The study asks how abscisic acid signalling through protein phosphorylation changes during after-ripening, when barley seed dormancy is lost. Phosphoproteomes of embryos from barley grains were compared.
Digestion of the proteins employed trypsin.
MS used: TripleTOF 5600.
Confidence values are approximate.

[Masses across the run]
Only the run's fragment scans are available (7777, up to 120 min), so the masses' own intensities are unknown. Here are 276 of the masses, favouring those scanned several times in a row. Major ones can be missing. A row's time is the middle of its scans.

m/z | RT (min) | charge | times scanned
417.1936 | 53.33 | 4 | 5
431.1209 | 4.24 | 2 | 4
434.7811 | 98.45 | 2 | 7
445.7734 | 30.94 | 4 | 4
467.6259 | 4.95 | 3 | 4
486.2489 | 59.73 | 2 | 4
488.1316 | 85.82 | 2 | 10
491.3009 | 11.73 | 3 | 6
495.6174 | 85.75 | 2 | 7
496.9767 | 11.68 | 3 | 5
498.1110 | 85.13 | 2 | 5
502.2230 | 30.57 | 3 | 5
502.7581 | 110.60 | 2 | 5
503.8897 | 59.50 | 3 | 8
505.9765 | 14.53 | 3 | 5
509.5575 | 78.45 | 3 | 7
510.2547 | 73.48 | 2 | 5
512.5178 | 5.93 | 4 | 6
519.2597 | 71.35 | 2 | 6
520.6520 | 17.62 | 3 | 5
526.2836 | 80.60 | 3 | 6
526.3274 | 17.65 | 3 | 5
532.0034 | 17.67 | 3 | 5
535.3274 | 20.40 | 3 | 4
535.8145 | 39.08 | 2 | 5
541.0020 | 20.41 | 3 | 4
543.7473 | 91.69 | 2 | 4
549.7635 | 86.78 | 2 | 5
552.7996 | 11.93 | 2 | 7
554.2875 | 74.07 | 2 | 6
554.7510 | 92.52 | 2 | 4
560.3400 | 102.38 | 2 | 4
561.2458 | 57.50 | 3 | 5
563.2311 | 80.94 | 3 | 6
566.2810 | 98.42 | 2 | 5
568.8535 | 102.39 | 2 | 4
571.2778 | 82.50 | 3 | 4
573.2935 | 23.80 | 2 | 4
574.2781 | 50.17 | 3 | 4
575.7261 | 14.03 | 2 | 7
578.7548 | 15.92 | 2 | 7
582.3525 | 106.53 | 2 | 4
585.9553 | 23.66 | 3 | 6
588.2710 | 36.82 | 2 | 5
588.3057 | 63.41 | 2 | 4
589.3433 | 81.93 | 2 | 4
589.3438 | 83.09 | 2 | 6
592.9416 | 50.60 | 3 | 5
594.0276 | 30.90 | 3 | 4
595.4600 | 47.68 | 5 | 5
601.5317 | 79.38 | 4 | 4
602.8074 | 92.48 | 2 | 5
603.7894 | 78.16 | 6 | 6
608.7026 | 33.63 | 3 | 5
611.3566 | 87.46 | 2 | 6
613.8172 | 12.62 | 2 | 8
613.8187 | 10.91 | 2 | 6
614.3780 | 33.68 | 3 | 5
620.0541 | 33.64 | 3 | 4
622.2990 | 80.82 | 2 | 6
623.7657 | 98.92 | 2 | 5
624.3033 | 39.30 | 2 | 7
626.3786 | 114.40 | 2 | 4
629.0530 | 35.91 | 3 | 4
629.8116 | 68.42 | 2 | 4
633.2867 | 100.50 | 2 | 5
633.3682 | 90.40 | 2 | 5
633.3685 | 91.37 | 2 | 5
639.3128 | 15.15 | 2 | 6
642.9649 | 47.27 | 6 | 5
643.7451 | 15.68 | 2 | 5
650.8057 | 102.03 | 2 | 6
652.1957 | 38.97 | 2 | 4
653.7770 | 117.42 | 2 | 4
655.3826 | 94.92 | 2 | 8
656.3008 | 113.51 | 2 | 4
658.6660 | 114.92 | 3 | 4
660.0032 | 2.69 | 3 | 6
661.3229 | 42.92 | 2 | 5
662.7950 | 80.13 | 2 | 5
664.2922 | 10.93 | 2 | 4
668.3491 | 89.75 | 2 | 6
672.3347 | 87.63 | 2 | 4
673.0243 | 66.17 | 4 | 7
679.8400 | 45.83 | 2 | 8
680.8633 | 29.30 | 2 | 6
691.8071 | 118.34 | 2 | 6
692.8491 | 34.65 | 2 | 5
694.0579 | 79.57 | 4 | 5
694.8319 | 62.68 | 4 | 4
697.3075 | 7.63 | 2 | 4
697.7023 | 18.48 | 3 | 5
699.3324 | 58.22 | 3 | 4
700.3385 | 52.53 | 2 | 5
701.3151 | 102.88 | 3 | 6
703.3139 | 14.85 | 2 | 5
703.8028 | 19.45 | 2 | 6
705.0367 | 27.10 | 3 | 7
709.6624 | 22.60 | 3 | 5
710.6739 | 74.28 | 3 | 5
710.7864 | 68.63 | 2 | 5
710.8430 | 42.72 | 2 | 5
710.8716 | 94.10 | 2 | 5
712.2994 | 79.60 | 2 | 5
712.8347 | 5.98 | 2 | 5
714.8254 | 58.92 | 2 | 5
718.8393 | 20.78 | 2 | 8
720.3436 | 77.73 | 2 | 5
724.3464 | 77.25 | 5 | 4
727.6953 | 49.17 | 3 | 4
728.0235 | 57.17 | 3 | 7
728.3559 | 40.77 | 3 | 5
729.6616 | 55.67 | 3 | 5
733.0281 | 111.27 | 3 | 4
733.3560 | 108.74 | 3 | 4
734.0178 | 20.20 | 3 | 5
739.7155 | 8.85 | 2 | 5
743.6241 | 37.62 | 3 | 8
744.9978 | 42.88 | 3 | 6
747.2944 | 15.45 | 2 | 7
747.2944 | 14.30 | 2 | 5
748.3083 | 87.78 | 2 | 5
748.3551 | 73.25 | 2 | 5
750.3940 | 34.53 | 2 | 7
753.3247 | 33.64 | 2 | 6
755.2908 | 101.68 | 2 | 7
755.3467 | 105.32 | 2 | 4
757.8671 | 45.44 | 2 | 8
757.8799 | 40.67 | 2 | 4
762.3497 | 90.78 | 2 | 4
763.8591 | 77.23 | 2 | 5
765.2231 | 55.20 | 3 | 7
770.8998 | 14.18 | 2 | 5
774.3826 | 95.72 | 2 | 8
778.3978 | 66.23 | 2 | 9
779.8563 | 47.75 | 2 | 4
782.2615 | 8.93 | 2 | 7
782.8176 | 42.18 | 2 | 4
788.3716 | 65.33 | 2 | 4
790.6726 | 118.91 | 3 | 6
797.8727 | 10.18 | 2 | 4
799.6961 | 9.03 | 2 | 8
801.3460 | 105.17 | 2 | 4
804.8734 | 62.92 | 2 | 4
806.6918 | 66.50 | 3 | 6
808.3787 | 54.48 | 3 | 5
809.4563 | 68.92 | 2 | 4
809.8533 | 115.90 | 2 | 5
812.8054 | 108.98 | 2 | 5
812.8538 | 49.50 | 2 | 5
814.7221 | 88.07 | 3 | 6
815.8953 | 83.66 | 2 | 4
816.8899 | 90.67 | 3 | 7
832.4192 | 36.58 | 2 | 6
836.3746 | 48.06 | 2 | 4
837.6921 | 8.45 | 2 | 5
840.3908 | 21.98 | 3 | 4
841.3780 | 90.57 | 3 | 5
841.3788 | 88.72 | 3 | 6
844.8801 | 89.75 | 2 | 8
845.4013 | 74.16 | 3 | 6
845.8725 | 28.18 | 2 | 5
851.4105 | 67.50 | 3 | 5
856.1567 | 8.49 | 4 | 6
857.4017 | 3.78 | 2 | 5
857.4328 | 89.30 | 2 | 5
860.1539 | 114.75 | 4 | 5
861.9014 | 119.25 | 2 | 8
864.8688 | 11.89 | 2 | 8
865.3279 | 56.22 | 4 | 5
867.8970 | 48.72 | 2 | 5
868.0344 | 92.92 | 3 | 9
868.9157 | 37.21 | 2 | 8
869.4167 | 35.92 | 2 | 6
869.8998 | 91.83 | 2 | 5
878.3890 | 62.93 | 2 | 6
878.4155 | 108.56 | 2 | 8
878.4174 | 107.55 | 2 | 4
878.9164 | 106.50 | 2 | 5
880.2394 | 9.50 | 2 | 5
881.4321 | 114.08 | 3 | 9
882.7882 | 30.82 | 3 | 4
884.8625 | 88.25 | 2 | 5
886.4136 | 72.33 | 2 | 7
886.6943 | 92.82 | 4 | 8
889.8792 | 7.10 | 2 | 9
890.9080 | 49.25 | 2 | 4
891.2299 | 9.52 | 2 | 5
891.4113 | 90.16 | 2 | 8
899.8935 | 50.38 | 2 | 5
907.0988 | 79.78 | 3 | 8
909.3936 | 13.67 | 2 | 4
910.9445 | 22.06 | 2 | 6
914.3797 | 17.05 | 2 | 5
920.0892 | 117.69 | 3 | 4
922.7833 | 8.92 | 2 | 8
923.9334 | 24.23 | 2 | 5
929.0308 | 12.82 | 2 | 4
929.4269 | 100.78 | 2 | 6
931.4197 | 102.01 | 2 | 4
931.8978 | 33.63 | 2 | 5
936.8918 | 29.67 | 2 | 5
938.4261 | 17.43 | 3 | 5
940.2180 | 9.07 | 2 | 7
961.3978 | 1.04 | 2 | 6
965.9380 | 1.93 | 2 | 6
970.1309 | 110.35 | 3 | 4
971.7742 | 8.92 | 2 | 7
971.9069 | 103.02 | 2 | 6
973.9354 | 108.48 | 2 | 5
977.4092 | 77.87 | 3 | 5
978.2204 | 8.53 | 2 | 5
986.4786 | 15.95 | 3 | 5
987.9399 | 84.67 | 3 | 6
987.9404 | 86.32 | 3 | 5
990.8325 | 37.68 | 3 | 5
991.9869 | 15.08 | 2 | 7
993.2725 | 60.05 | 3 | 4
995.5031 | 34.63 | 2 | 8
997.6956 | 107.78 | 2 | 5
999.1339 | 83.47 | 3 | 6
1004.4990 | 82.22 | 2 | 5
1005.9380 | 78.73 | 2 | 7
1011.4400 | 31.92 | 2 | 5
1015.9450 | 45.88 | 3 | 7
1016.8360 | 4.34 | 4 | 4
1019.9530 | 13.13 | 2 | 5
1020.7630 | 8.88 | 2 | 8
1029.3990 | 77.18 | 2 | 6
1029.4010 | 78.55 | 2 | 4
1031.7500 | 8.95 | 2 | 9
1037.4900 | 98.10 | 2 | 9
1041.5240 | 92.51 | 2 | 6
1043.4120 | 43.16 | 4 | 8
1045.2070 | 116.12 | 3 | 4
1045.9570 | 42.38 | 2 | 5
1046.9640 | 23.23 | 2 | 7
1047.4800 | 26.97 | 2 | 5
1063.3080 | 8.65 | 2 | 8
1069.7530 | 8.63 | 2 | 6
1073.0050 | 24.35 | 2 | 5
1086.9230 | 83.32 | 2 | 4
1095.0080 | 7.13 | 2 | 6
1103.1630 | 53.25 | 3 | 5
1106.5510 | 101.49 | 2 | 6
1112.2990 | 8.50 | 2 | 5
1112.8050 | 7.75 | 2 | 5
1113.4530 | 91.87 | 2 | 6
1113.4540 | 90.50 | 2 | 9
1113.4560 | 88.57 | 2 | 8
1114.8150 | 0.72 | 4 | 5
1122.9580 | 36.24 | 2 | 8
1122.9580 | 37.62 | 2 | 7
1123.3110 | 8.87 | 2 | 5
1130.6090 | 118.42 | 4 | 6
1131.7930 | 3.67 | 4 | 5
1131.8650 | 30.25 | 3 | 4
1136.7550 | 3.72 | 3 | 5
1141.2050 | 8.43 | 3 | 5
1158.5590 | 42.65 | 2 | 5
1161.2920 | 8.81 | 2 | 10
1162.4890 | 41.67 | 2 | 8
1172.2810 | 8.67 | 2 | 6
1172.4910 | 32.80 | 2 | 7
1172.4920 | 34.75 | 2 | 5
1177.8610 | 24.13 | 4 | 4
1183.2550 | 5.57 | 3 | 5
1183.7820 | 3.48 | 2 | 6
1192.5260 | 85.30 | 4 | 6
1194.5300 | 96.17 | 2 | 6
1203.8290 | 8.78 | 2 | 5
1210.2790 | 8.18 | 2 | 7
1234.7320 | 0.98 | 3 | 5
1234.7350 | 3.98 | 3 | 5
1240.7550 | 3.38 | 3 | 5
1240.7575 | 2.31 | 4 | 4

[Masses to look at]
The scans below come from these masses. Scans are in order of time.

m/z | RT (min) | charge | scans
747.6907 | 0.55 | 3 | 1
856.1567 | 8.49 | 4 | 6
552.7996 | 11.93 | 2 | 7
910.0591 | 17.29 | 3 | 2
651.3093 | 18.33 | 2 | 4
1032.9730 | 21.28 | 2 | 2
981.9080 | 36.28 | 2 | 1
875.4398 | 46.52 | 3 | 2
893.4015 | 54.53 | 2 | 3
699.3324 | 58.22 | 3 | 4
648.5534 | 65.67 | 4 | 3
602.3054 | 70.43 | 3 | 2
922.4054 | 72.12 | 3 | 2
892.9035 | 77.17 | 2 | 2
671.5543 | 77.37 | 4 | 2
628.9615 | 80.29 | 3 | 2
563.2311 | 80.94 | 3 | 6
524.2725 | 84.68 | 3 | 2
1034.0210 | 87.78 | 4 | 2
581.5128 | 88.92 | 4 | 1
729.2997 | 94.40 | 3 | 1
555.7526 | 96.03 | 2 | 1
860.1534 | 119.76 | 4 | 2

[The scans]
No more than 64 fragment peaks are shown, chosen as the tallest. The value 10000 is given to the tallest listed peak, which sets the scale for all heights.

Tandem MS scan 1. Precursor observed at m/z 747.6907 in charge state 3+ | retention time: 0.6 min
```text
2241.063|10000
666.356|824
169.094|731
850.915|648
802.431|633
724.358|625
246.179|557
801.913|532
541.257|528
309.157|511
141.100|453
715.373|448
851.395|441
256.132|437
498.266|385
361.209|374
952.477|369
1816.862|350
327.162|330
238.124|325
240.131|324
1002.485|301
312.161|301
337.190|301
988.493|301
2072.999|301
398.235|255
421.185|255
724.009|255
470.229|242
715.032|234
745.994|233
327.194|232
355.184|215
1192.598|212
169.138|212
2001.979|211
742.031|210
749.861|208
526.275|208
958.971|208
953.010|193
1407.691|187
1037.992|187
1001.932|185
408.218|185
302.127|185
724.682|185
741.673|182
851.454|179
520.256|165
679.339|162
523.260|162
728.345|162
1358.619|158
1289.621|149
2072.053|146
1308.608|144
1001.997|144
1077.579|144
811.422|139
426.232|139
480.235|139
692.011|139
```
Explained peaks: y2 +VK (246.18), y3 +D (361.21), y4 +H (498.27), y6 +PA (666.36), y15^2 (850.92), y19 (2073.00), y20^3 +P (724.01), b3 +APA (240.13), b4 +S (327.16), b5 +V (426.23), b6 +D (541.26), y10-H3PO4 (1077.58), y11-H3PO4 (1192.60), y15-H3PO4^2 (801.91), y18-H3PO4^2 (952.48), y20-H3PO4 (2072.05), b4-H2O (309.16), b5-H2O (408.22), b6-H2O (523.26), a2 (141.10), a5 (398.24), precursor-H3PO4^3 (715.03), precursor-H2O^3 (741.67)
Best hit: APASVDPVVDDVSRS(ph)PAHDVK, fairly high, 85%; or APASVDPVVDDVS(ph)RSPAHDVK, very low, 15%

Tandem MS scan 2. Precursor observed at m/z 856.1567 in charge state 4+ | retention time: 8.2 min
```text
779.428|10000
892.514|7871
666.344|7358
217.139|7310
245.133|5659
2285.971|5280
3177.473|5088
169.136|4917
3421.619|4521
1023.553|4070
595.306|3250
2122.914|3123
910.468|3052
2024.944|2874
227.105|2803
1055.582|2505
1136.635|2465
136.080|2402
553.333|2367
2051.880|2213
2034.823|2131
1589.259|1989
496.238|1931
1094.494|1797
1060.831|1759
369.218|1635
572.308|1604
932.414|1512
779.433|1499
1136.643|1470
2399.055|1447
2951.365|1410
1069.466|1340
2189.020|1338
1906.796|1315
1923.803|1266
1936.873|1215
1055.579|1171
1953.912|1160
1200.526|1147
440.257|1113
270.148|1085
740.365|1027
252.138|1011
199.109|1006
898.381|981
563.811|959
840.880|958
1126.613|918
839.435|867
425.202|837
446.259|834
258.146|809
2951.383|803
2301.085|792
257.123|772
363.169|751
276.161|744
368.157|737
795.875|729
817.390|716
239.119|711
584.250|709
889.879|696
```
Explained peaks: y2 +EK (276.16), y4 +GI (446.26), y15^2 (898.38), y16 +Q (1923.80), y17 +Q (2051.88), y18 +A (2122.91), y19 +Y (2285.97), y20 +L (2399.06), y26 (2951.38), y28 +PE (3177.47), y28^2 (1589.26), b2 +LM (245.13), b7 (740.37), b8 +V (839.44), b9 +A (910.47), b10 +L (1023.55), b11 +L (1136.64), y2-H2O (258.15), y6-H3PO4 (572.31), y8-H3PO4 (817.39), y9-H3PO4 (932.41), y10-H3PO4 (1069.47), y11-H3PO4 (1200.53), y15-NH3^2 (889.88), y16-NH3 (1906.80), y17-H3PO4 (1953.91), y17-NH3 (2034.82), y18-H3PO4 (2024.94), y19-H3PO4^2 (1094.49), y20-H3PO4 (2301.09), a2 (217.14), precursor (3421.62), internal PT (199.11), internal PE (227.11), internal QQ (257.12), internal YAQ (363.17), internal PEPT (425.20), internal PEPTA (496.24), internal PTAVAL (553.33), internal PEPTAV (595.31)
Best hit: LMPEPTAVALLYAQQQQQLMHDNMGS(ph)GIEK, high, 99%

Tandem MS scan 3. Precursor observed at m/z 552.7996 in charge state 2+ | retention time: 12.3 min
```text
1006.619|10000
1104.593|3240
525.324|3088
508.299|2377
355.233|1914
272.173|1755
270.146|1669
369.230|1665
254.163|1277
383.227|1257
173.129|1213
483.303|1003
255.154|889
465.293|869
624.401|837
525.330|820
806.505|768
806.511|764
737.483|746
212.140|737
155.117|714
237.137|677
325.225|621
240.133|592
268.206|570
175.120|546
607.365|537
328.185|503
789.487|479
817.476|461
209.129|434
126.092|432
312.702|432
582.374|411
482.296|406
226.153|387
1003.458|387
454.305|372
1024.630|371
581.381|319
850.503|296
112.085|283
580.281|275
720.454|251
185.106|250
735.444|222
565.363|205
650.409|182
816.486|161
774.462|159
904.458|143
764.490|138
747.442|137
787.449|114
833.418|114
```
Explained peaks: y1 +R (175.12), y2 +P (272.17), y4 +PR (525.32), y5 +V (624.40), y5^2 (312.70), y6 +L (737.48), b5 (580.28), b7 +PR (833.42), y2-H2O (254.16), y4-NH3 (508.30), y5-NH3 (607.37), y6-NH3 (720.45), y7-H3PO4 (806.51), b3-H3PO4 (270.15), b4-H3PO4 (383.23), b5-H3PO4 (482.30), b7-H3PO4 (735.44), a2 (173.13), precursor (1104.59)
Best hit: SLS(ph)LVPRPR, fairly high, 85%; or S(ph)LSLVPRPR, very low, 10%

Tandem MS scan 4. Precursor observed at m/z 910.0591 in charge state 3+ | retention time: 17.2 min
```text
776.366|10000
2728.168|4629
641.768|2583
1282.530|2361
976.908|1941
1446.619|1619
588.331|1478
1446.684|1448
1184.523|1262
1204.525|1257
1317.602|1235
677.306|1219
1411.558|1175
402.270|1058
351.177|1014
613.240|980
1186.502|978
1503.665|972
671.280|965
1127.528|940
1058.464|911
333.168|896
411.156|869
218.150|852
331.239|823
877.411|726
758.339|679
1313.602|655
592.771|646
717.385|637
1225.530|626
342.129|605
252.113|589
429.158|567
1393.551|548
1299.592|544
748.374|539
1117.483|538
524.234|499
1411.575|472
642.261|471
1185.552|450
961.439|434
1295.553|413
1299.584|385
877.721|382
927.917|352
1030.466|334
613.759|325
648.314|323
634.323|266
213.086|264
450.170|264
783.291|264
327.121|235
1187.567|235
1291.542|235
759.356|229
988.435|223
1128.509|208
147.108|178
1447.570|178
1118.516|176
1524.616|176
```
Explained peaks: y2 +AK (218.15), y3 +L (331.24), y4 +A (402.27), y6 +GE (588.33), y7 +E (717.39), y9 +DE (961.44), y12 +GPS(ph) (1282.53), y12^2 (641.77), y13 +E (1411.56), y14 +I (1524.62), y18^2 (976.91), b2 +HN (252.11), b3 +V (351.18), b6 +PND (677.31), b7 +V (776.37), b9 +PD (988.44), b10 +E (1117.48), b11 +S (1204.53), b12 +I (1317.60), b14 +EG (1503.67), b24^2 (1291.54), y10-H3PO4 (1030.47), y11-H3PO4 (1127.53), y12-H3PO4 (1184.52), y12-H3PO4^2 (592.77), y13-H3PO4 (1313.60), y13-H2O (1393.55), y18-H3PO4^2 (927.92), b3-H2O (333.17), b7-NH3 (759.36), b11-H2O (1186.50), b12-H2O (1299.59), a7 (748.37), precursor-H3PO4^3 (877.41), precursor (2728.17), internal PD (213.09), internal PDE (342.13), internal PDES (429.16)
Best hit: HNVPNDVPDESIEGPS(ph)DEEGEALAK, high, 99%

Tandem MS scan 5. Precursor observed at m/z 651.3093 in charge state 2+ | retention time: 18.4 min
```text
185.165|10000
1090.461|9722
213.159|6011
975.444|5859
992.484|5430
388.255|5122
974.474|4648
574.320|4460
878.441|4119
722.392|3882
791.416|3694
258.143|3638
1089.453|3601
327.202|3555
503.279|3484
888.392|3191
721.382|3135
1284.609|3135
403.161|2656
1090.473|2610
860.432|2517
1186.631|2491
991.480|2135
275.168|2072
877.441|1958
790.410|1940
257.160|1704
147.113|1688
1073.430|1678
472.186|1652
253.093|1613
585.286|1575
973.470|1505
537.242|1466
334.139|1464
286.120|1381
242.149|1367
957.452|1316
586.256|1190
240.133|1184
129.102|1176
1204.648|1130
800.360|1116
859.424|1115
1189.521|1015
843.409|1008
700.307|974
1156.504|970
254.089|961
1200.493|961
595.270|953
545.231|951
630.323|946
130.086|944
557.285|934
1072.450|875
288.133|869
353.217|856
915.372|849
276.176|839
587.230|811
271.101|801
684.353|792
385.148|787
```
Explained peaks: y1 +K (147.11), y2 +Q (275.17), y3 +L (388.26), y4 +D (503.28), y5 +A (574.32), y6 +F (721.38), y7 +S(ph) (888.39), y9 +NS (1089.45), y9^2 (545.23), b2 +LV (213.16), b3 +N (327.20), y1-H2O (129.10), y1-NH3 (130.09), y2-H2O (257.16), y2-NH3 (258.14), y5-NH3 (557.29), y7-H3PO4 (790.41), y8-H3PO4 (877.44), y9-H3PO4 (991.48), y9-NH3 (1072.45), y10-NH3^2 (586.26), b6-H3PO4 (630.32), a2 (185.17), internal LQ (242.15), internal FAD (334.14)
Best hit: LVNSS(ph)FADLQK, fairly high, 95%

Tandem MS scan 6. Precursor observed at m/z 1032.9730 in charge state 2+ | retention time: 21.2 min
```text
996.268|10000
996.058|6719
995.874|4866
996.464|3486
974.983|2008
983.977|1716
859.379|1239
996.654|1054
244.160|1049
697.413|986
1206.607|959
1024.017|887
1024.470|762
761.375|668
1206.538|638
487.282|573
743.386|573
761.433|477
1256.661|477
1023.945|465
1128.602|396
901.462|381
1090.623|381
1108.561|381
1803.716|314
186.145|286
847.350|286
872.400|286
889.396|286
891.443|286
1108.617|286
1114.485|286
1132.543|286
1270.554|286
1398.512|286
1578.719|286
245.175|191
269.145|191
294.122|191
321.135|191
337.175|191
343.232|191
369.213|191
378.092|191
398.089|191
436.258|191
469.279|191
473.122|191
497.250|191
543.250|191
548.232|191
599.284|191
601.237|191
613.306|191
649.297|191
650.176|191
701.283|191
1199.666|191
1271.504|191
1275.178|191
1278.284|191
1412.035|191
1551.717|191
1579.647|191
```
Explained peaks: y2 +PK (244.16), y3 +V (343.23), y5 +GS (487.28), y7 +PI (697.41), y17^2 (889.40), b8 (859.38), b11 +PTG (1114.49), y5-H2O (469.28), b8-H3PO4 (761.38), b13-H3PO4 (1270.55), precursor-H3PO4^2 (983.98), precursor-H2O^2 (1023.95), precursor-NH3^2 (1024.47)
Best hit: LSSS(ph)PHGIPTGSS(ph)PIGSVPK, medium, 65%; or LSSS(ph)PHGIPTGS(ph)SPIGSVPK, very low, 15%

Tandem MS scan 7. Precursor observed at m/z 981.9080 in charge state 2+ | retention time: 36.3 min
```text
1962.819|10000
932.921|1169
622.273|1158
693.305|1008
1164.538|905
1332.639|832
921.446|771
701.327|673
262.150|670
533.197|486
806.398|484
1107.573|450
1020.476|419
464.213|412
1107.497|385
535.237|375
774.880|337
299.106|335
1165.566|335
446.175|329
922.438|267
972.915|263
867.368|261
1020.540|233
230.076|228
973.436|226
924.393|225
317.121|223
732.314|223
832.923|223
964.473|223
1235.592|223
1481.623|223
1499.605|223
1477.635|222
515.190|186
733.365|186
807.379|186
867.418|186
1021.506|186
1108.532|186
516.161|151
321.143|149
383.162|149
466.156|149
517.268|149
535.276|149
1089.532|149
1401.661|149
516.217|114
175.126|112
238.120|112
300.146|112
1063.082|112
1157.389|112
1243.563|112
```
Explained peaks: y2 +SR (262.15), y4 +SD (464.21), y5 +A (535.24), y6 +S (622.27), y7 +A (693.31), y8 +L (806.40), y10 +VD (1020.48), y12 +GS (1164.54), y13 +A (1235.59), y14 +P (1332.64), y17^2 +SFS(ph) (867.37), y18^2 +N (924.39), b2 +DN (230.08), b15 (1499.61), y11-H2O (1089.53), y15-H3PO4 (1401.66), y15-H3PO4^2 (701.33), y16-H3PO4^2 (774.88), b4-H2O (446.18), b5-H3PO4 (533.20), b13-H3PO4 (1243.56), b15-H2O (1481.62), precursor-H3PO4^2 (932.92), precursor-H2O^2 (972.92)
Best hit: DNSFS(ph)PAGSVDLASASDSR, high, 99%

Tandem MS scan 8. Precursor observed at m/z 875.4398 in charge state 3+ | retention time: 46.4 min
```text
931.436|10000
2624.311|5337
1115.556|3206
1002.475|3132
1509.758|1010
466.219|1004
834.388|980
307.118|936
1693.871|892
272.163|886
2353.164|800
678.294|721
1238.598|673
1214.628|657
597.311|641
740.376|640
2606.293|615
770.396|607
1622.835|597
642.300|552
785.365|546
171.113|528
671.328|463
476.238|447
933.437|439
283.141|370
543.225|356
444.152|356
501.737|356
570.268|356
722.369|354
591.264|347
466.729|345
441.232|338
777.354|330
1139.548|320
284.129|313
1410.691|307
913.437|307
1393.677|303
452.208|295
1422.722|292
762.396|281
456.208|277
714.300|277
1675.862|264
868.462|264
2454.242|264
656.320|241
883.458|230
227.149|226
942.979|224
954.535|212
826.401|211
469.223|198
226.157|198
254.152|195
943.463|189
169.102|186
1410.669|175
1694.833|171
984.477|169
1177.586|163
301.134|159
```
Explained peaks: y4 (476.24), y5 +D (591.26), y6 +S (678.29), y7 +V (777.35), y8 +G (834.39), y9 +P (931.44), y9^2 (466.22), y10 +A (1002.48), y10^2 (501.74), y11 +I (1115.56), y12 +V (1214.63), y18^2 (942.98), y22 (2353.16), y23 +T (2454.24), b2 +VA (171.11), b3 +T (272.16), b7 (740.38), b8 +K (868.46), b12^2 (656.32), b13 +V (1410.69), b14 +V (1509.76), b15 +I (1622.84), b16 +A (1693.87), b22^2 (1139.55), y9-H2O (913.44), y10-H2O (984.48), b3-H2O (254.15), b7-H2O (722.37), b13-NH3 (1393.68), b16-H2O (1675.86), precursor (2624.31), internal KP (226.16), internal PAN (283.14), internal PGVSD (456.21), internal PANW (469.22), internal PGEC(cam)V (543.23)
Best hit: VATPANWKPGEC(cam)VVIAPGVSDEEAK, high, 99%

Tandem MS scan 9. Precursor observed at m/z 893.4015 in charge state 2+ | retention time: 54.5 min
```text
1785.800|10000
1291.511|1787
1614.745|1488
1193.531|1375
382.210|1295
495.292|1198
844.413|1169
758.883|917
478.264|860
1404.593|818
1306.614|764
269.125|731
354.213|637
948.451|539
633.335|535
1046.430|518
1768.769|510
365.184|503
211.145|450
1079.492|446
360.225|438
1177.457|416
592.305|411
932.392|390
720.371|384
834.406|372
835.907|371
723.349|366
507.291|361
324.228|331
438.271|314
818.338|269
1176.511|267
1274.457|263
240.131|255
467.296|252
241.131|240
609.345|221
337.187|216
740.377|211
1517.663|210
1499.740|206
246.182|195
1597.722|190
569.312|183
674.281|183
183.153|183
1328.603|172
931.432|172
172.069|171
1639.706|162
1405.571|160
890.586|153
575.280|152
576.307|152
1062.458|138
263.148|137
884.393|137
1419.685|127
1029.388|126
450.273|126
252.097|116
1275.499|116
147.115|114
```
Explained peaks: y1 +K (147.12), y2 +V (246.18), y3 +N (360.23), y4 +F (507.29), y5 +S(ph) (674.28), y7 +SG (818.34), y8 +N (932.39), y9 +N (1046.43), y10 +M (1177.46), y11 +N (1291.51), y12 +I (1404.59), y13 +L (1517.66), y14 +P (1614.75), b2 +GN (172.07), b3 +P (269.13), b4 +L (382.21), b5 +I (495.29), b6 +N (609.35), b7 +M (740.38), b15 (1639.71), y5-H3PO4 (576.31), y6-H3PO4 (633.34), y7-H3PO4 (720.37), y8-H3PO4 (834.41), y9-H3PO4 (948.45), y9-NH3 (1029.39), y10-H3PO4 (1079.49), y11-H3PO4 (1193.53), y12-H3PO4 (1306.61), y13-H3PO4 (1419.69), y14-NH3 (1597.72), y14-H3PO4^2 (758.88), b3-NH3 (252.10), b4-NH3 (365.18), b5-NH3 (478.26), b6-NH3 (592.31), b7-NH3 (723.35), b13-H3PO4 (1328.60), a3 (241.13), a4 (354.21), a5 (467.30), precursor-H3PO4^2 (844.41), precursor-H2O^2 (884.39), precursor (1785.80), internal PL (211.15), internal PLI (324.23), internal NPLI (438.27), internal PLINM (569.31)
Best hit: GNPLINMNNSGS(ph)FNVK, fairly high, 95%

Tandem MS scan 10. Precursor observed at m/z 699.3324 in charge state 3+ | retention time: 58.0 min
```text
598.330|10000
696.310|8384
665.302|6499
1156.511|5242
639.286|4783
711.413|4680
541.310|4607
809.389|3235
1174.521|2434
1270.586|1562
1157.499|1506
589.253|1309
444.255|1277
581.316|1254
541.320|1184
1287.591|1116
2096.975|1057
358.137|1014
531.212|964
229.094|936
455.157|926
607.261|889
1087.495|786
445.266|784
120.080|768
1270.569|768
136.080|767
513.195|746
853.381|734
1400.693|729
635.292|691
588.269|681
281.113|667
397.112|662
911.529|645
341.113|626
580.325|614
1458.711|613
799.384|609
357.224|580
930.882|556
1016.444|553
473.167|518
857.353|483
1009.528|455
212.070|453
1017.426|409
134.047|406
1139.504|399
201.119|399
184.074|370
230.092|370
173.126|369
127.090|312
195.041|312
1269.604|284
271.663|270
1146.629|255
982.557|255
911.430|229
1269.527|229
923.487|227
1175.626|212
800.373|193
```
Explained peaks: y5 (639.29), y6 +G (696.31), y7 +L (809.39), y9 +SI (1009.53), b2 +NN (229.09), b3 +E (358.14), b8 (853.38), b9 +Y (1016.44), b10 +A (1087.50), b11 +S (1174.52), b12 +I (1287.59), b13 +L (1400.69), y3-H3PO4 (357.22), y4-H3PO4 (444.26), y5-H3PO4 (541.31), y6-H3PO4 (598.33), y7-H3PO4 (711.41), y9-H3PO4 (911.53), y10-H3PO4 (982.56), b2-NH3 (212.07), b3-NH3 (341.11), b11-H2O (1156.51), b11-NH3 (1157.50), b12-H2O (1269.60), b12-NH3 (1270.57), b12-H2O^2 (635.29)
Best hit: NNELSSHAYASILGPSLS(ph)R, fairly high, 90%; or NNELSSHAYASILGPS(ph)LSR, very low, 5%

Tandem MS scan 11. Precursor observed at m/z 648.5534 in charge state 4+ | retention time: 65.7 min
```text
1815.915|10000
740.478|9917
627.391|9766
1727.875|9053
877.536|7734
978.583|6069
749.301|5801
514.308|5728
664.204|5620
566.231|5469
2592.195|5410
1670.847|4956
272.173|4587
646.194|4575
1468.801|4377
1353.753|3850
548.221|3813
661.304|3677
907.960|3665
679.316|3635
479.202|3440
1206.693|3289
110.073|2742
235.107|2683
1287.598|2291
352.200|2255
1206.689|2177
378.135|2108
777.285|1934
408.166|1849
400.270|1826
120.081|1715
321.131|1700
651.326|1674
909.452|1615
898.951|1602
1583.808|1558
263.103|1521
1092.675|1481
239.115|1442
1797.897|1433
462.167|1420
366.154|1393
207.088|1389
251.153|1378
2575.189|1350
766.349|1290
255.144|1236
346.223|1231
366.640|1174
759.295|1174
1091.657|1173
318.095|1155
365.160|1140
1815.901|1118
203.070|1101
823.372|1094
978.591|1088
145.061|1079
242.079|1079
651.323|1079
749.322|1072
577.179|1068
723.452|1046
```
Explained peaks: y2 +PR (272.17), y3 +K (400.27), y4 +N (514.31), y5 +L (627.39), y6 +L (740.48), y7 +H (877.54), y8 +T (978.58), y9 +L (1091.66), y10 +D (1206.69), y11 +F (1353.75), y12 +D (1468.80), y13 +D (1583.81), y14 +S (1670.85), y15 +G (1727.88), y16^2 +S (907.96), b5 (577.18), b6 +S (664.20), b7 +L (777.29), y2-NH3 (255.14), y6-NH3 (723.45), y16-NH3 (1797.90), y16-H2O^2 (898.95), b4-H3PO4 (365.16), b5-H3PO4 (479.20), b6-H3PO4 (566.23), b6-H2O (646.19), b7-H3PO4 (679.32), b7-H2O (759.30), b8-H3PO4 (766.35), b9-H3PO4 (823.37), a7 (749.30), internal SG (145.06), internal DF-CO (235.11), internal TH (239.12), internal DF (263.10), internal SDD (318.10), internal LTH (352.20), immonium H (110.07), immonium F (120.08)
Best hit: S(ph)ASHNSLSGSDDFDLTHLLNKPR, low, 50%; or SAS(ph)HNSLSGSDDFDLTHLLNKPR, low, 50%

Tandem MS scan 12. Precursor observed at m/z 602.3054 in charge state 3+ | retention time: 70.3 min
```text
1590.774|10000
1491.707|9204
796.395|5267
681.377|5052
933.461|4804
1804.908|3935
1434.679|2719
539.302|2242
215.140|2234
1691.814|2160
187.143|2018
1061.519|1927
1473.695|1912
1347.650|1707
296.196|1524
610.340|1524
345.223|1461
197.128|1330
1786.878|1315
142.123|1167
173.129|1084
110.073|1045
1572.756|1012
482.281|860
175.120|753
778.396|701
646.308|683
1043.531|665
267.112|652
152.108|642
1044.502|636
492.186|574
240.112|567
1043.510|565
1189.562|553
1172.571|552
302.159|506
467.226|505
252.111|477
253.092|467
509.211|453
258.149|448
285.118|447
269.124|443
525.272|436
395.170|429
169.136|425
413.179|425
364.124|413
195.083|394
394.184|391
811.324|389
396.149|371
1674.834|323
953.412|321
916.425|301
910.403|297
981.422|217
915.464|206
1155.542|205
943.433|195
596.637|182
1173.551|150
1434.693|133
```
Explained peaks: y1 +R (175.12), y3 +GI (345.22), y4 +H (482.28), y5 +G (539.30), y6 +A (610.34), y7 +A (681.38), y8 +D (796.40), y9 +H (933.46), y10 +Q (1061.52), y13 +GTQ (1347.65), y14 +S (1434.68), y15 +G (1491.71), y16 +V (1590.77), y17 +T (1691.81), b2 +LT (215.14), y8-H2O (778.40), y9-NH3 (916.43), y10-H2O (1043.51), y10-NH3 (1044.50), y15-H2O (1473.70), y16-H2O (1572.76), b2-H2O (197.13), b3-H2O (296.20), a2 (187.14), precursor (1804.91), internal HD (253.09), internal QQH (394.18), internal QQHD (509.21), immonium H (110.07)
Best hit: LTVGSGTQQHDAAGHGIR, high, 99%

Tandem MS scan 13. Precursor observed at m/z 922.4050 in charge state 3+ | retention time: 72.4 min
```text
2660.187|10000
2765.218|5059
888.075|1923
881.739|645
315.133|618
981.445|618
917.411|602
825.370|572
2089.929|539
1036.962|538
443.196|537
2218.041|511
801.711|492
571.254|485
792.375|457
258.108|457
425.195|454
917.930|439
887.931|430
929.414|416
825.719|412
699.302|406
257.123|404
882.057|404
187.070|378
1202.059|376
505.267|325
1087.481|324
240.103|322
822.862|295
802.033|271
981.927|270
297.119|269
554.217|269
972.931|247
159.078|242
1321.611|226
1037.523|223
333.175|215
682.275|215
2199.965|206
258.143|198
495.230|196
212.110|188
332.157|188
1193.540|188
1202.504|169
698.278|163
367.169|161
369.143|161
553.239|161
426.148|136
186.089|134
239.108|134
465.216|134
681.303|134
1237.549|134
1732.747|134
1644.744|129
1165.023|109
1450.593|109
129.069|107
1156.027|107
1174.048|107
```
Explained peaks: y3 +GEK (333.18), y5 +AT (505.27), b2 +DA (187.07), b3 +A (258.11), b4 +G (315.13), b5 +Q (443.20), b6 +Q (571.25), b14^2 (699.30), y2-H2O (258.14), b4-H2O (297.12), b6-H2O (553.24), b6-NH3 (554.22), b12-H2O (1087.48), a2 (159.08)
Best hit: DAAGQQHTPAAGEYAGTGT(ph)HGAEATGEK with an M+2 precursor, very low, 35%; or DAAGQQHT(ph)PAAGEYAGTGTHGAEATGEK with an M+2 precursor, very low, 25%; or DAAGQQHTPAAGEYAGT(ph)GTHGAEATGEK with an M+2 precursor, very low, 15%; or DAAGQQHTPAAGEY(ph)AGTGTHGAEATGEK with an M+2 precursor, very low, 5%

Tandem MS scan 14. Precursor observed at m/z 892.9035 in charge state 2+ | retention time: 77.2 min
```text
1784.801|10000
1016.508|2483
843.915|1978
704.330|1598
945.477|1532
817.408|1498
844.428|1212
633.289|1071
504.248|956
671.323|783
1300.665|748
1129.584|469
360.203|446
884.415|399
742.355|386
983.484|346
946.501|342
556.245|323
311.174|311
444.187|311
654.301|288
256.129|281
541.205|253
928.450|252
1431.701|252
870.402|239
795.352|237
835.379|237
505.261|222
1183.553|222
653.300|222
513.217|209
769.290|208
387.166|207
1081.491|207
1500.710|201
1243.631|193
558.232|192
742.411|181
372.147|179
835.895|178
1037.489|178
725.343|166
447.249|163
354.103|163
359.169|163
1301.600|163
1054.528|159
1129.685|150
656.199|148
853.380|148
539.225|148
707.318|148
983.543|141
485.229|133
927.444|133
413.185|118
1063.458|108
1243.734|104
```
Explained peaks: y4 (360.20), y6 +GS (504.25), y7 +E (633.29), y8 +A (704.33), y9 +L (817.41), y10 +Q (945.48), y11 +A (1016.51), y12 +L (1129.58), y13 +N (1243.63), y14 +G (1300.67), y15 +M (1431.70), b3 +SVS(ph) (354.10), b6 +MGN (656.20), b7 +L (769.29), b10 +AQL (1081.49), y10-H2O (927.44), y10-NH3 (928.45), y16-H3PO4 (1500.71), b3-H3PO4 (256.13), b4-H3PO4 (387.17), b5-H3PO4 (444.19), b6-H3PO4 (558.23), b7-H3PO4 (671.32), b8-H3PO4 (742.36), b9-H3PO4 (870.40), b10-H3PO4 (983.48), b10-H2O (1063.46), b11-H3PO4 (1054.53), b12-H3PO4 (1183.55), precursor-H3PO4^2 (843.92)
Best hit: SVS(ph)MGNLAQLAEGSGGAR, low, 60%; or S(ph)VSMGNLAQLAEGSGGAR, low, 40%

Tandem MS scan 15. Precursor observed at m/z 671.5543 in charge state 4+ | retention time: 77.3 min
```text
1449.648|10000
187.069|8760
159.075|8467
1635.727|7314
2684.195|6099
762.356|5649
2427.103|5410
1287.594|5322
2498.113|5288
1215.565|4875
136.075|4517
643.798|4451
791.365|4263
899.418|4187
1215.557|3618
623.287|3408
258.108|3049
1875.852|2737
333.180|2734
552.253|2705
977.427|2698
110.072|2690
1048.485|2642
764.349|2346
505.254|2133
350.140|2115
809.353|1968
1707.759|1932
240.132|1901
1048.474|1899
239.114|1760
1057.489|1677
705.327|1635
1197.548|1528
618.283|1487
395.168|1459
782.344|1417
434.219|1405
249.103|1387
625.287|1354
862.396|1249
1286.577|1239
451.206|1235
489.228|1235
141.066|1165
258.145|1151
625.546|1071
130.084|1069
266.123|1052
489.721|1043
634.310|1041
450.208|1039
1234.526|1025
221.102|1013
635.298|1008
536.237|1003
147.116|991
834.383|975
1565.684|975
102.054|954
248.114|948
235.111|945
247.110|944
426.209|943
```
Explained peaks: y1 +K (147.12), y3 +GE (333.18), y4 +T (434.22), y5 +A (505.25), y6 +E (634.31), y8 +GA (762.36), y9 +H (899.42), y9^2 (450.21), y11 +GT (1057.49), y13 +GT (1215.56), y14 +A (1286.58), y14^2 (643.80), y15 +Y (1449.65), y17 +GE (1635.73), b2 +DA (187.07), b3 +A (258.11), b8 (809.35), b10 +PA (977.43), b10^2 (489.23), b11 +A (1048.49), b13 +GE (1234.53), y1-NH3 (130.08), y2-H2O (258.15), y13-H2O (1197.55), y14-NH3^2 (635.30), y22-NH3^2 (1048.47), a2 (159.08), internal HT-H2O (221.10), internal HT (239.11), internal PAA (240.13), internal QH (266.12), internal HGAE (395.17), internal GQQH (451.21), immonium E (102.05), immonium H (110.07), immonium Y (136.08)
Best hit: DAAGQQHTPAAGEYAGTGTHGAEATGEK, high, 99%

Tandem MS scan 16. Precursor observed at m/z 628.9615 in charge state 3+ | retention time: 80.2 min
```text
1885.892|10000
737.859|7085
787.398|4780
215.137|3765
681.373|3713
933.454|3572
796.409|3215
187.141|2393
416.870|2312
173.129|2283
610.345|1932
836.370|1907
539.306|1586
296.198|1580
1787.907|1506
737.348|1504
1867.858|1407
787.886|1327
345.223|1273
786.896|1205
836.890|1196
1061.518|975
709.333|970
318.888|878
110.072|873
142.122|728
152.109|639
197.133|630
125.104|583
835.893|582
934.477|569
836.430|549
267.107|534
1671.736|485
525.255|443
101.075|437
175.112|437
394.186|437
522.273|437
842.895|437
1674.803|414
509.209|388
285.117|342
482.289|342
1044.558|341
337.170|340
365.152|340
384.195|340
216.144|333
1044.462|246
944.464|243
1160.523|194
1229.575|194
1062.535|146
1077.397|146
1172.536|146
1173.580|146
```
Relative to scan 12, the neutral mass is about 79.97 Da heavier. Shared peaks include that scan's y3, y4, y5, y6, y7, y8, y9 and y10.
Explained peaks: y3 +GIR (345.22), y4 +H (482.29), y5 +G (539.31), y6 +A (610.35), y7 +A (681.37), y8 +D (796.41), y9 +H (933.45), y10 +Q (1061.52), b2 +LT (215.14), y5-NH3 (522.27), y11-NH3 (1172.54), y15-H3PO4^2 (737.35), y16-H3PO4^2 (786.90), b3-H2O (296.20), a2 (187.14), internal QQHD (509.21), immonium H (110.07)
Best hit: LTVGS(ph)GTQQHDAAGHGIR, fairly high, 85%; or LTVGSGT(ph)QQHDAAGHGIR, very low, 15%

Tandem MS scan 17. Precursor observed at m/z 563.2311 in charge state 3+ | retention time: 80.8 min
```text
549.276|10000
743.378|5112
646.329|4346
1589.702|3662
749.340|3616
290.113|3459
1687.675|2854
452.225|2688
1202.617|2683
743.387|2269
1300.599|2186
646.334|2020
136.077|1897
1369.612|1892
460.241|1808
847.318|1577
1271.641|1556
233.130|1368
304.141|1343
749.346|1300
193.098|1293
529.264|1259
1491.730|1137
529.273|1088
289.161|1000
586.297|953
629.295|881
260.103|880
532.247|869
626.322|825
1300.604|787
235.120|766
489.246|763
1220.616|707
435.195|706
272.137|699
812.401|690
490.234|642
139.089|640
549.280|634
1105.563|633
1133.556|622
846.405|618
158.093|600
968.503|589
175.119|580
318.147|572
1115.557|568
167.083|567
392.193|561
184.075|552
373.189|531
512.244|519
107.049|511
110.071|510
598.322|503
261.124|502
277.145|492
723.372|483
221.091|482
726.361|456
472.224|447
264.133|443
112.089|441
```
Explained peaks: y1 +R (175.12), y3 +GG (289.16), y4 +Y (452.23), y5 +P (549.28), y6 +P (646.33), y7 +P (743.39), y11 (1300.60), b2 +GY (221.09), y1-NH3 (158.09), y3-NH3 (272.14), y4-NH3 (435.20), y5-NH3 (532.25), y6-NH3 (629.30), y7-NH3 (726.36), y8-H3PO4 (812.40), y9-H3PO4 (968.50), y10-H3PO4 (1105.56), y11-H3PO4 (1202.62), y12-H3PO4 (1369.61), b3-H3PO4 (290.11), b7-H3PO4 (847.32), a2 (193.10), precursor (1687.68), internal PYG (318.15), immonium H (110.07), immonium Y (136.08)
Best hit: GYS(ph)PHRS(ph)PPPYGGR, high, 99%

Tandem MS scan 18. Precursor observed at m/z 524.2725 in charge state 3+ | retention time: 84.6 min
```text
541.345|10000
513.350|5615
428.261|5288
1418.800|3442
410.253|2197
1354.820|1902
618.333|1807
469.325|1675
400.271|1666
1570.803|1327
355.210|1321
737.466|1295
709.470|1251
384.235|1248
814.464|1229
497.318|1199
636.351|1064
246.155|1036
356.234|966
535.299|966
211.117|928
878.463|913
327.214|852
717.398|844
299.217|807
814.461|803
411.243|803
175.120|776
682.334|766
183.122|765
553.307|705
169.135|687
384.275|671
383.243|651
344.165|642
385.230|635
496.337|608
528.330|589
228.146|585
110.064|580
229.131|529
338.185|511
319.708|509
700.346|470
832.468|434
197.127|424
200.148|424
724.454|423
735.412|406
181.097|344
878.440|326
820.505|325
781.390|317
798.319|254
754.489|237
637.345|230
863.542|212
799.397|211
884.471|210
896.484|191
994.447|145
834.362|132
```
Explained peaks: no assignments
Best hit: unknown

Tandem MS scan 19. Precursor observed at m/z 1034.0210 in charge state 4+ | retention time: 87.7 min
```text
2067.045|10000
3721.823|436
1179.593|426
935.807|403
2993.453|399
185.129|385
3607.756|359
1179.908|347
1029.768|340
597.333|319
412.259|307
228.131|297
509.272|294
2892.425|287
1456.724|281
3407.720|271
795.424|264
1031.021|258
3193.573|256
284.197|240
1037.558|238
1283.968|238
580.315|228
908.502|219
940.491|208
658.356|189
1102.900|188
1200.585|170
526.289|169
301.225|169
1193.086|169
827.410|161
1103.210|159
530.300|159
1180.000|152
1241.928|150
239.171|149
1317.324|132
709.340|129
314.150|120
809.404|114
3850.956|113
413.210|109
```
Explained peaks: y4 (530.30), y5 +Q (658.36), y6 +H (795.42), y7 +L (908.50), y8 +E (1037.56), y11 +QQY (1456.72), y25 (2892.43), y26 +T (2993.45), y28 +SL (3193.57), y29^3 +L (1102.90), y30 +T (3407.72), y31^3 +E (1179.59), y32 +A (3607.76), y33 +N (3721.82), y34^3 +Q (1283.97), b2 +IA (185.13), b3 +V (284.20), b4 +Q (412.26), b5 +N (526.29), b6 +A (597.33), b8 +ET (827.41), y35-H3PO4 (3850.96), b5-NH3 (509.27), b6-NH3 (580.32), b7-NH3 (709.34), b8-H2O (809.40), precursor-NH3^4 (1029.77), precursor^2 (2067.05)
Best hit: IAVQNAETLSLTS(ph)PRSPTGSTTSALLQQYELHQQQVR, very low, 30%; or IAVQNAETLSLTSPRS(ph)PTGSTTSALLQQYELHQQQVR, very low, 25%; or IAVQNAETLSLTSPRSPTGS(ph)TTSALLQQYELHQQQVR, very low, 5%; or IAVQNAETLSLTSPRSPTGSTTS(ph)ALLQQYELHQQQVR, very low, 5%

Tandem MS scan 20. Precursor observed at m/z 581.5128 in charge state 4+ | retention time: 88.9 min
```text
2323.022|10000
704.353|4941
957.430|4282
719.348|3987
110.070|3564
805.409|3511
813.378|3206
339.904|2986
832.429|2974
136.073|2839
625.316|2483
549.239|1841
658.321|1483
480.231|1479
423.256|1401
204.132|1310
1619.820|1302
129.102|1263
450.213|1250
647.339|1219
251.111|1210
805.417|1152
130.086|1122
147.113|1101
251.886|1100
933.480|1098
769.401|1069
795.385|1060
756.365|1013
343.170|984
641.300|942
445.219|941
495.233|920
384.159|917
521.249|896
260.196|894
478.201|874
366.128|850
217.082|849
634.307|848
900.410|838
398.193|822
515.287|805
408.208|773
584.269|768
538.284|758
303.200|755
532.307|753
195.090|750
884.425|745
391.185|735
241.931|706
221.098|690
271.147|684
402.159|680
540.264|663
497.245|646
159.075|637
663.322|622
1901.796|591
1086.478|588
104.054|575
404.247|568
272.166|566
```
Explained peaks: y1 +K (147.11), y2 +L (260.20), y3 +Y (423.26), y4 +D (538.28), y5 +S (625.32), y6 +M (756.37), y7 +G (813.38), y8 +S (900.41), y9 +G (957.43), y10 +E (1086.48), b2 +HG (195.09), b4 +GR (408.21), b6 +PE (634.31), y1-H2O (129.10), y1-NH3 (130.09), y7-H2O^2 (398.19), b4-NH3 (391.19), b9-NH3^2 (445.22), precursor (2323.02), internal SDY (366.13), immonium M (104.05), immonium H (110.07), immonium Y (136.07)
Best hit: HGGRPESGKDESEGSGMSDYLK, high, 99%

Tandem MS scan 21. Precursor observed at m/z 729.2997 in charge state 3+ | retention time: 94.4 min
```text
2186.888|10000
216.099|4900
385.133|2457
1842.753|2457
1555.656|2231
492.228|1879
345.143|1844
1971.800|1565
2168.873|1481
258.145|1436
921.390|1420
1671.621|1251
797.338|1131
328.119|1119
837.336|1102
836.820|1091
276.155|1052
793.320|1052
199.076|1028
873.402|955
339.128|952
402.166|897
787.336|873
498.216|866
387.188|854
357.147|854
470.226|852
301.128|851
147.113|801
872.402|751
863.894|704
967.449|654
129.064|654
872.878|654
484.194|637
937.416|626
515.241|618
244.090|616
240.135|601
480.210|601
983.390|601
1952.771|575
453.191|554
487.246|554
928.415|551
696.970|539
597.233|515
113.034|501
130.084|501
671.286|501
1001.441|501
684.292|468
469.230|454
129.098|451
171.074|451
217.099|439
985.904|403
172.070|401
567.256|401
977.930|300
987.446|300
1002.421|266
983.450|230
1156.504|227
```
Explained peaks: y1 +K (147.11), y2 +E (276.16), y4 +SE (492.23), y15 (1671.62), y17^2 +GL (921.39), y18^2 +E (985.90), b2 +TN (216.10), b3 +E (345.14), b4 +G (402.17), b5 +L (515.24), y1-NH3 (130.08), y2-H2O (258.15), y3-H2O (387.19), y10-H3PO4 (1156.50), y15-H3PO4^2 (787.34), y17-H3PO4^2 (872.40), y18-H2O (1952.77), b3-NH3 (328.12), b4-NH3 (385.13), b5-NH3 (498.22)
Best hit: TNEGLSGADSHEIT(ph)SDSEEK, low, 45%; or TNEGLSGADSHEITS(ph)DSEEK, very low, 35%; or TNEGLSGADS(ph)HEITSDSEEK, very low, 5%

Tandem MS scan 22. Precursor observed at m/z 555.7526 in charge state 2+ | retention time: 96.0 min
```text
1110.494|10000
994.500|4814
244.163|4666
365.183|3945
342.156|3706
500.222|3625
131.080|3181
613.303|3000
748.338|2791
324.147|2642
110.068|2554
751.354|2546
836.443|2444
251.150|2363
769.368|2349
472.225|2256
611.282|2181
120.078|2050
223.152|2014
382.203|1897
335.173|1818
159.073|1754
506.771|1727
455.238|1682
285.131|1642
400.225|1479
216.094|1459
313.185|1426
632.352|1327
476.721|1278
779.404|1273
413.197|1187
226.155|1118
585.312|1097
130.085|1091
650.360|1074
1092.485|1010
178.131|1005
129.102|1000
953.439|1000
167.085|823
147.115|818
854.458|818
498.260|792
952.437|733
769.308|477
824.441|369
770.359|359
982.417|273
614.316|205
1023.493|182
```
Explained peaks: y1 +K (147.12), y2 +P (244.16), y5 +LSS(ph) (611.28), y6 +H (748.34), y8 +GF (952.44), y8^2 (476.72), b2 +SA (159.07), b3 +G (216.09), b5 +FH (500.22), b6 +L (613.30), y1-H2O (129.10), y1-NH3 (130.09), y2-H2O (226.16), y3-H3PO4 (313.19), y4-H3PO4 (400.23), y6-H3PO4 (650.36), y8-H3PO4 (854.46), b8-H3PO4 (769.37), a2 (131.08), a5 (472.23), a6 (585.31), precursor-H3PO4^2 (506.77), precursor (1110.49), internal GFH (342.16), internal GFHL (455.24), immonium F (120.08)
Best hit: SAGFHLSS(ph)PK, fairly high, 95%

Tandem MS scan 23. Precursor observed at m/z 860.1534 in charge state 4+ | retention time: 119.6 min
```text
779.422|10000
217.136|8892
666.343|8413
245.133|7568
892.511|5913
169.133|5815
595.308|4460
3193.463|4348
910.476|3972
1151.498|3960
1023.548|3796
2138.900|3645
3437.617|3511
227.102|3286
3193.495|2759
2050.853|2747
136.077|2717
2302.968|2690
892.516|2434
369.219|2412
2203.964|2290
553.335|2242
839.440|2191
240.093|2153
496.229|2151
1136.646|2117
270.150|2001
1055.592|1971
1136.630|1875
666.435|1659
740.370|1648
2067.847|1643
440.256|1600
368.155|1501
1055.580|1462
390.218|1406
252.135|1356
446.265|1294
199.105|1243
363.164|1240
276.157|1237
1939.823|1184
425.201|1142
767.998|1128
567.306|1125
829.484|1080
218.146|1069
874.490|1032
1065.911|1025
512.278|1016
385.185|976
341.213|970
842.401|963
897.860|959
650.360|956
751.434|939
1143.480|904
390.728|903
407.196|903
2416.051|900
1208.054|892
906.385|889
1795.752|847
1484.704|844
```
Explained peaks: y2 +EK (276.16), y4 +GI (446.27), y15^2 (906.39), y16 +Q (1939.82), y17 +Q (2067.85), y18 +A (2138.90), y19^2 +Y (1151.50), y19^3 (768.00), y20^2 +L (1208.05), y28 (3193.46), b2 +LM (245.13), b7 (740.37), b8 +V (839.44), b9 +A (910.48), b10 +L (1023.55), b11 +L (1136.65), y15-NH3^2 (897.86), y17-NH3 (2050.85), y19-H3PO4 (2203.96), b29-H3PO4 (3193.50), a2 (217.14), precursor (3437.62), internal PE (227.10), internal QQQ (385.19), internal PTAVA (440.26), internal PTAVAL (553.34), internal PEPTAV (595.31), immonium Y (136.08)
Best hit: LMPEPTAVALLYAQQQQQLM(ox)HDNMGS(ph)GIEK, low, 40%; or LMPEPTAVALLYAQQQQQLMHDNM(ox)GS(ph)GIEK, very low, 35%; or LMPEPTAVALLY(ph)AQQQQQLMHDNM(ox)GSGIEK, very low, 10%

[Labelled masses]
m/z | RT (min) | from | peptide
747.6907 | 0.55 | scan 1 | APASVDPVVDDVSRS(ph)PAHDVK (site uncertain)
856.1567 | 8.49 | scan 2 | LMPEPTAVALLYAQQQQQLMHDNMGS(ph)GIEK
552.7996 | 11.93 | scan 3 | SLS(ph)LVPRPR (site uncertain)
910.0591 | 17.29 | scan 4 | HNVPNDVPDESIEGPS(ph)DEEGEALAK
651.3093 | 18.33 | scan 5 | LVNSS(ph)FADLQK
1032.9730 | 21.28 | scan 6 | LSSS(ph)PHGIPTGSS(ph)PIGSVPK (uncertain)
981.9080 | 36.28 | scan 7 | DNSFS(ph)PAGSVDLASASDSR
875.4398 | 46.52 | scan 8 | VATPANWKPGEC(cam)VVIAPGVSDEEAK
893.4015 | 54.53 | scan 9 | GNPLINMNNSGS(ph)FNVK
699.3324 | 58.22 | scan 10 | NNELSSHAYASILGPSLS(ph)R (site uncertain)
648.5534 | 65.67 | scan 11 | S(ph)ASHNSLSGSDDFDLTHLLNKPR (site uncertain)
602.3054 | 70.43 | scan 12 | LTVGSGTQQHDAAGHGIR
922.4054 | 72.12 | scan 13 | DAAGQQHTPAAGEYAGTGT(ph)HGAEATGEK with an M+2 precursor (only a guess)
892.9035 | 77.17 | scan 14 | SVS(ph)MGNLAQLAEGSGGAR (site uncertain)
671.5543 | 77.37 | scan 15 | DAAGQQHTPAAGEYAGTGTHGAEATGEK
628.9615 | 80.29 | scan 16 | LTVGS(ph)GTQQHDAAGHGIR (site uncertain)
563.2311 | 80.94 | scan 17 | GYS(ph)PHRS(ph)PPPYGGR
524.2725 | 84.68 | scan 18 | unassigned
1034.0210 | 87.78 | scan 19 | IAVQNAETLSLTS(ph)PRSPTGSTTSALLQQYELHQQQVR (only a guess)
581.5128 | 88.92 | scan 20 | HGGRPESGKDESEGSGMSDYLK
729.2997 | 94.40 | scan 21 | TNEGLSGADSHEIT(ph)SDSEEK (site uncertain)
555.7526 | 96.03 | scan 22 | SAGFHLSS(ph)PK
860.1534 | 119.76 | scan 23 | LMPEPTAVALLYAQQQQQLM(ox)HDNMGS(ph)GIEK (site uncertain)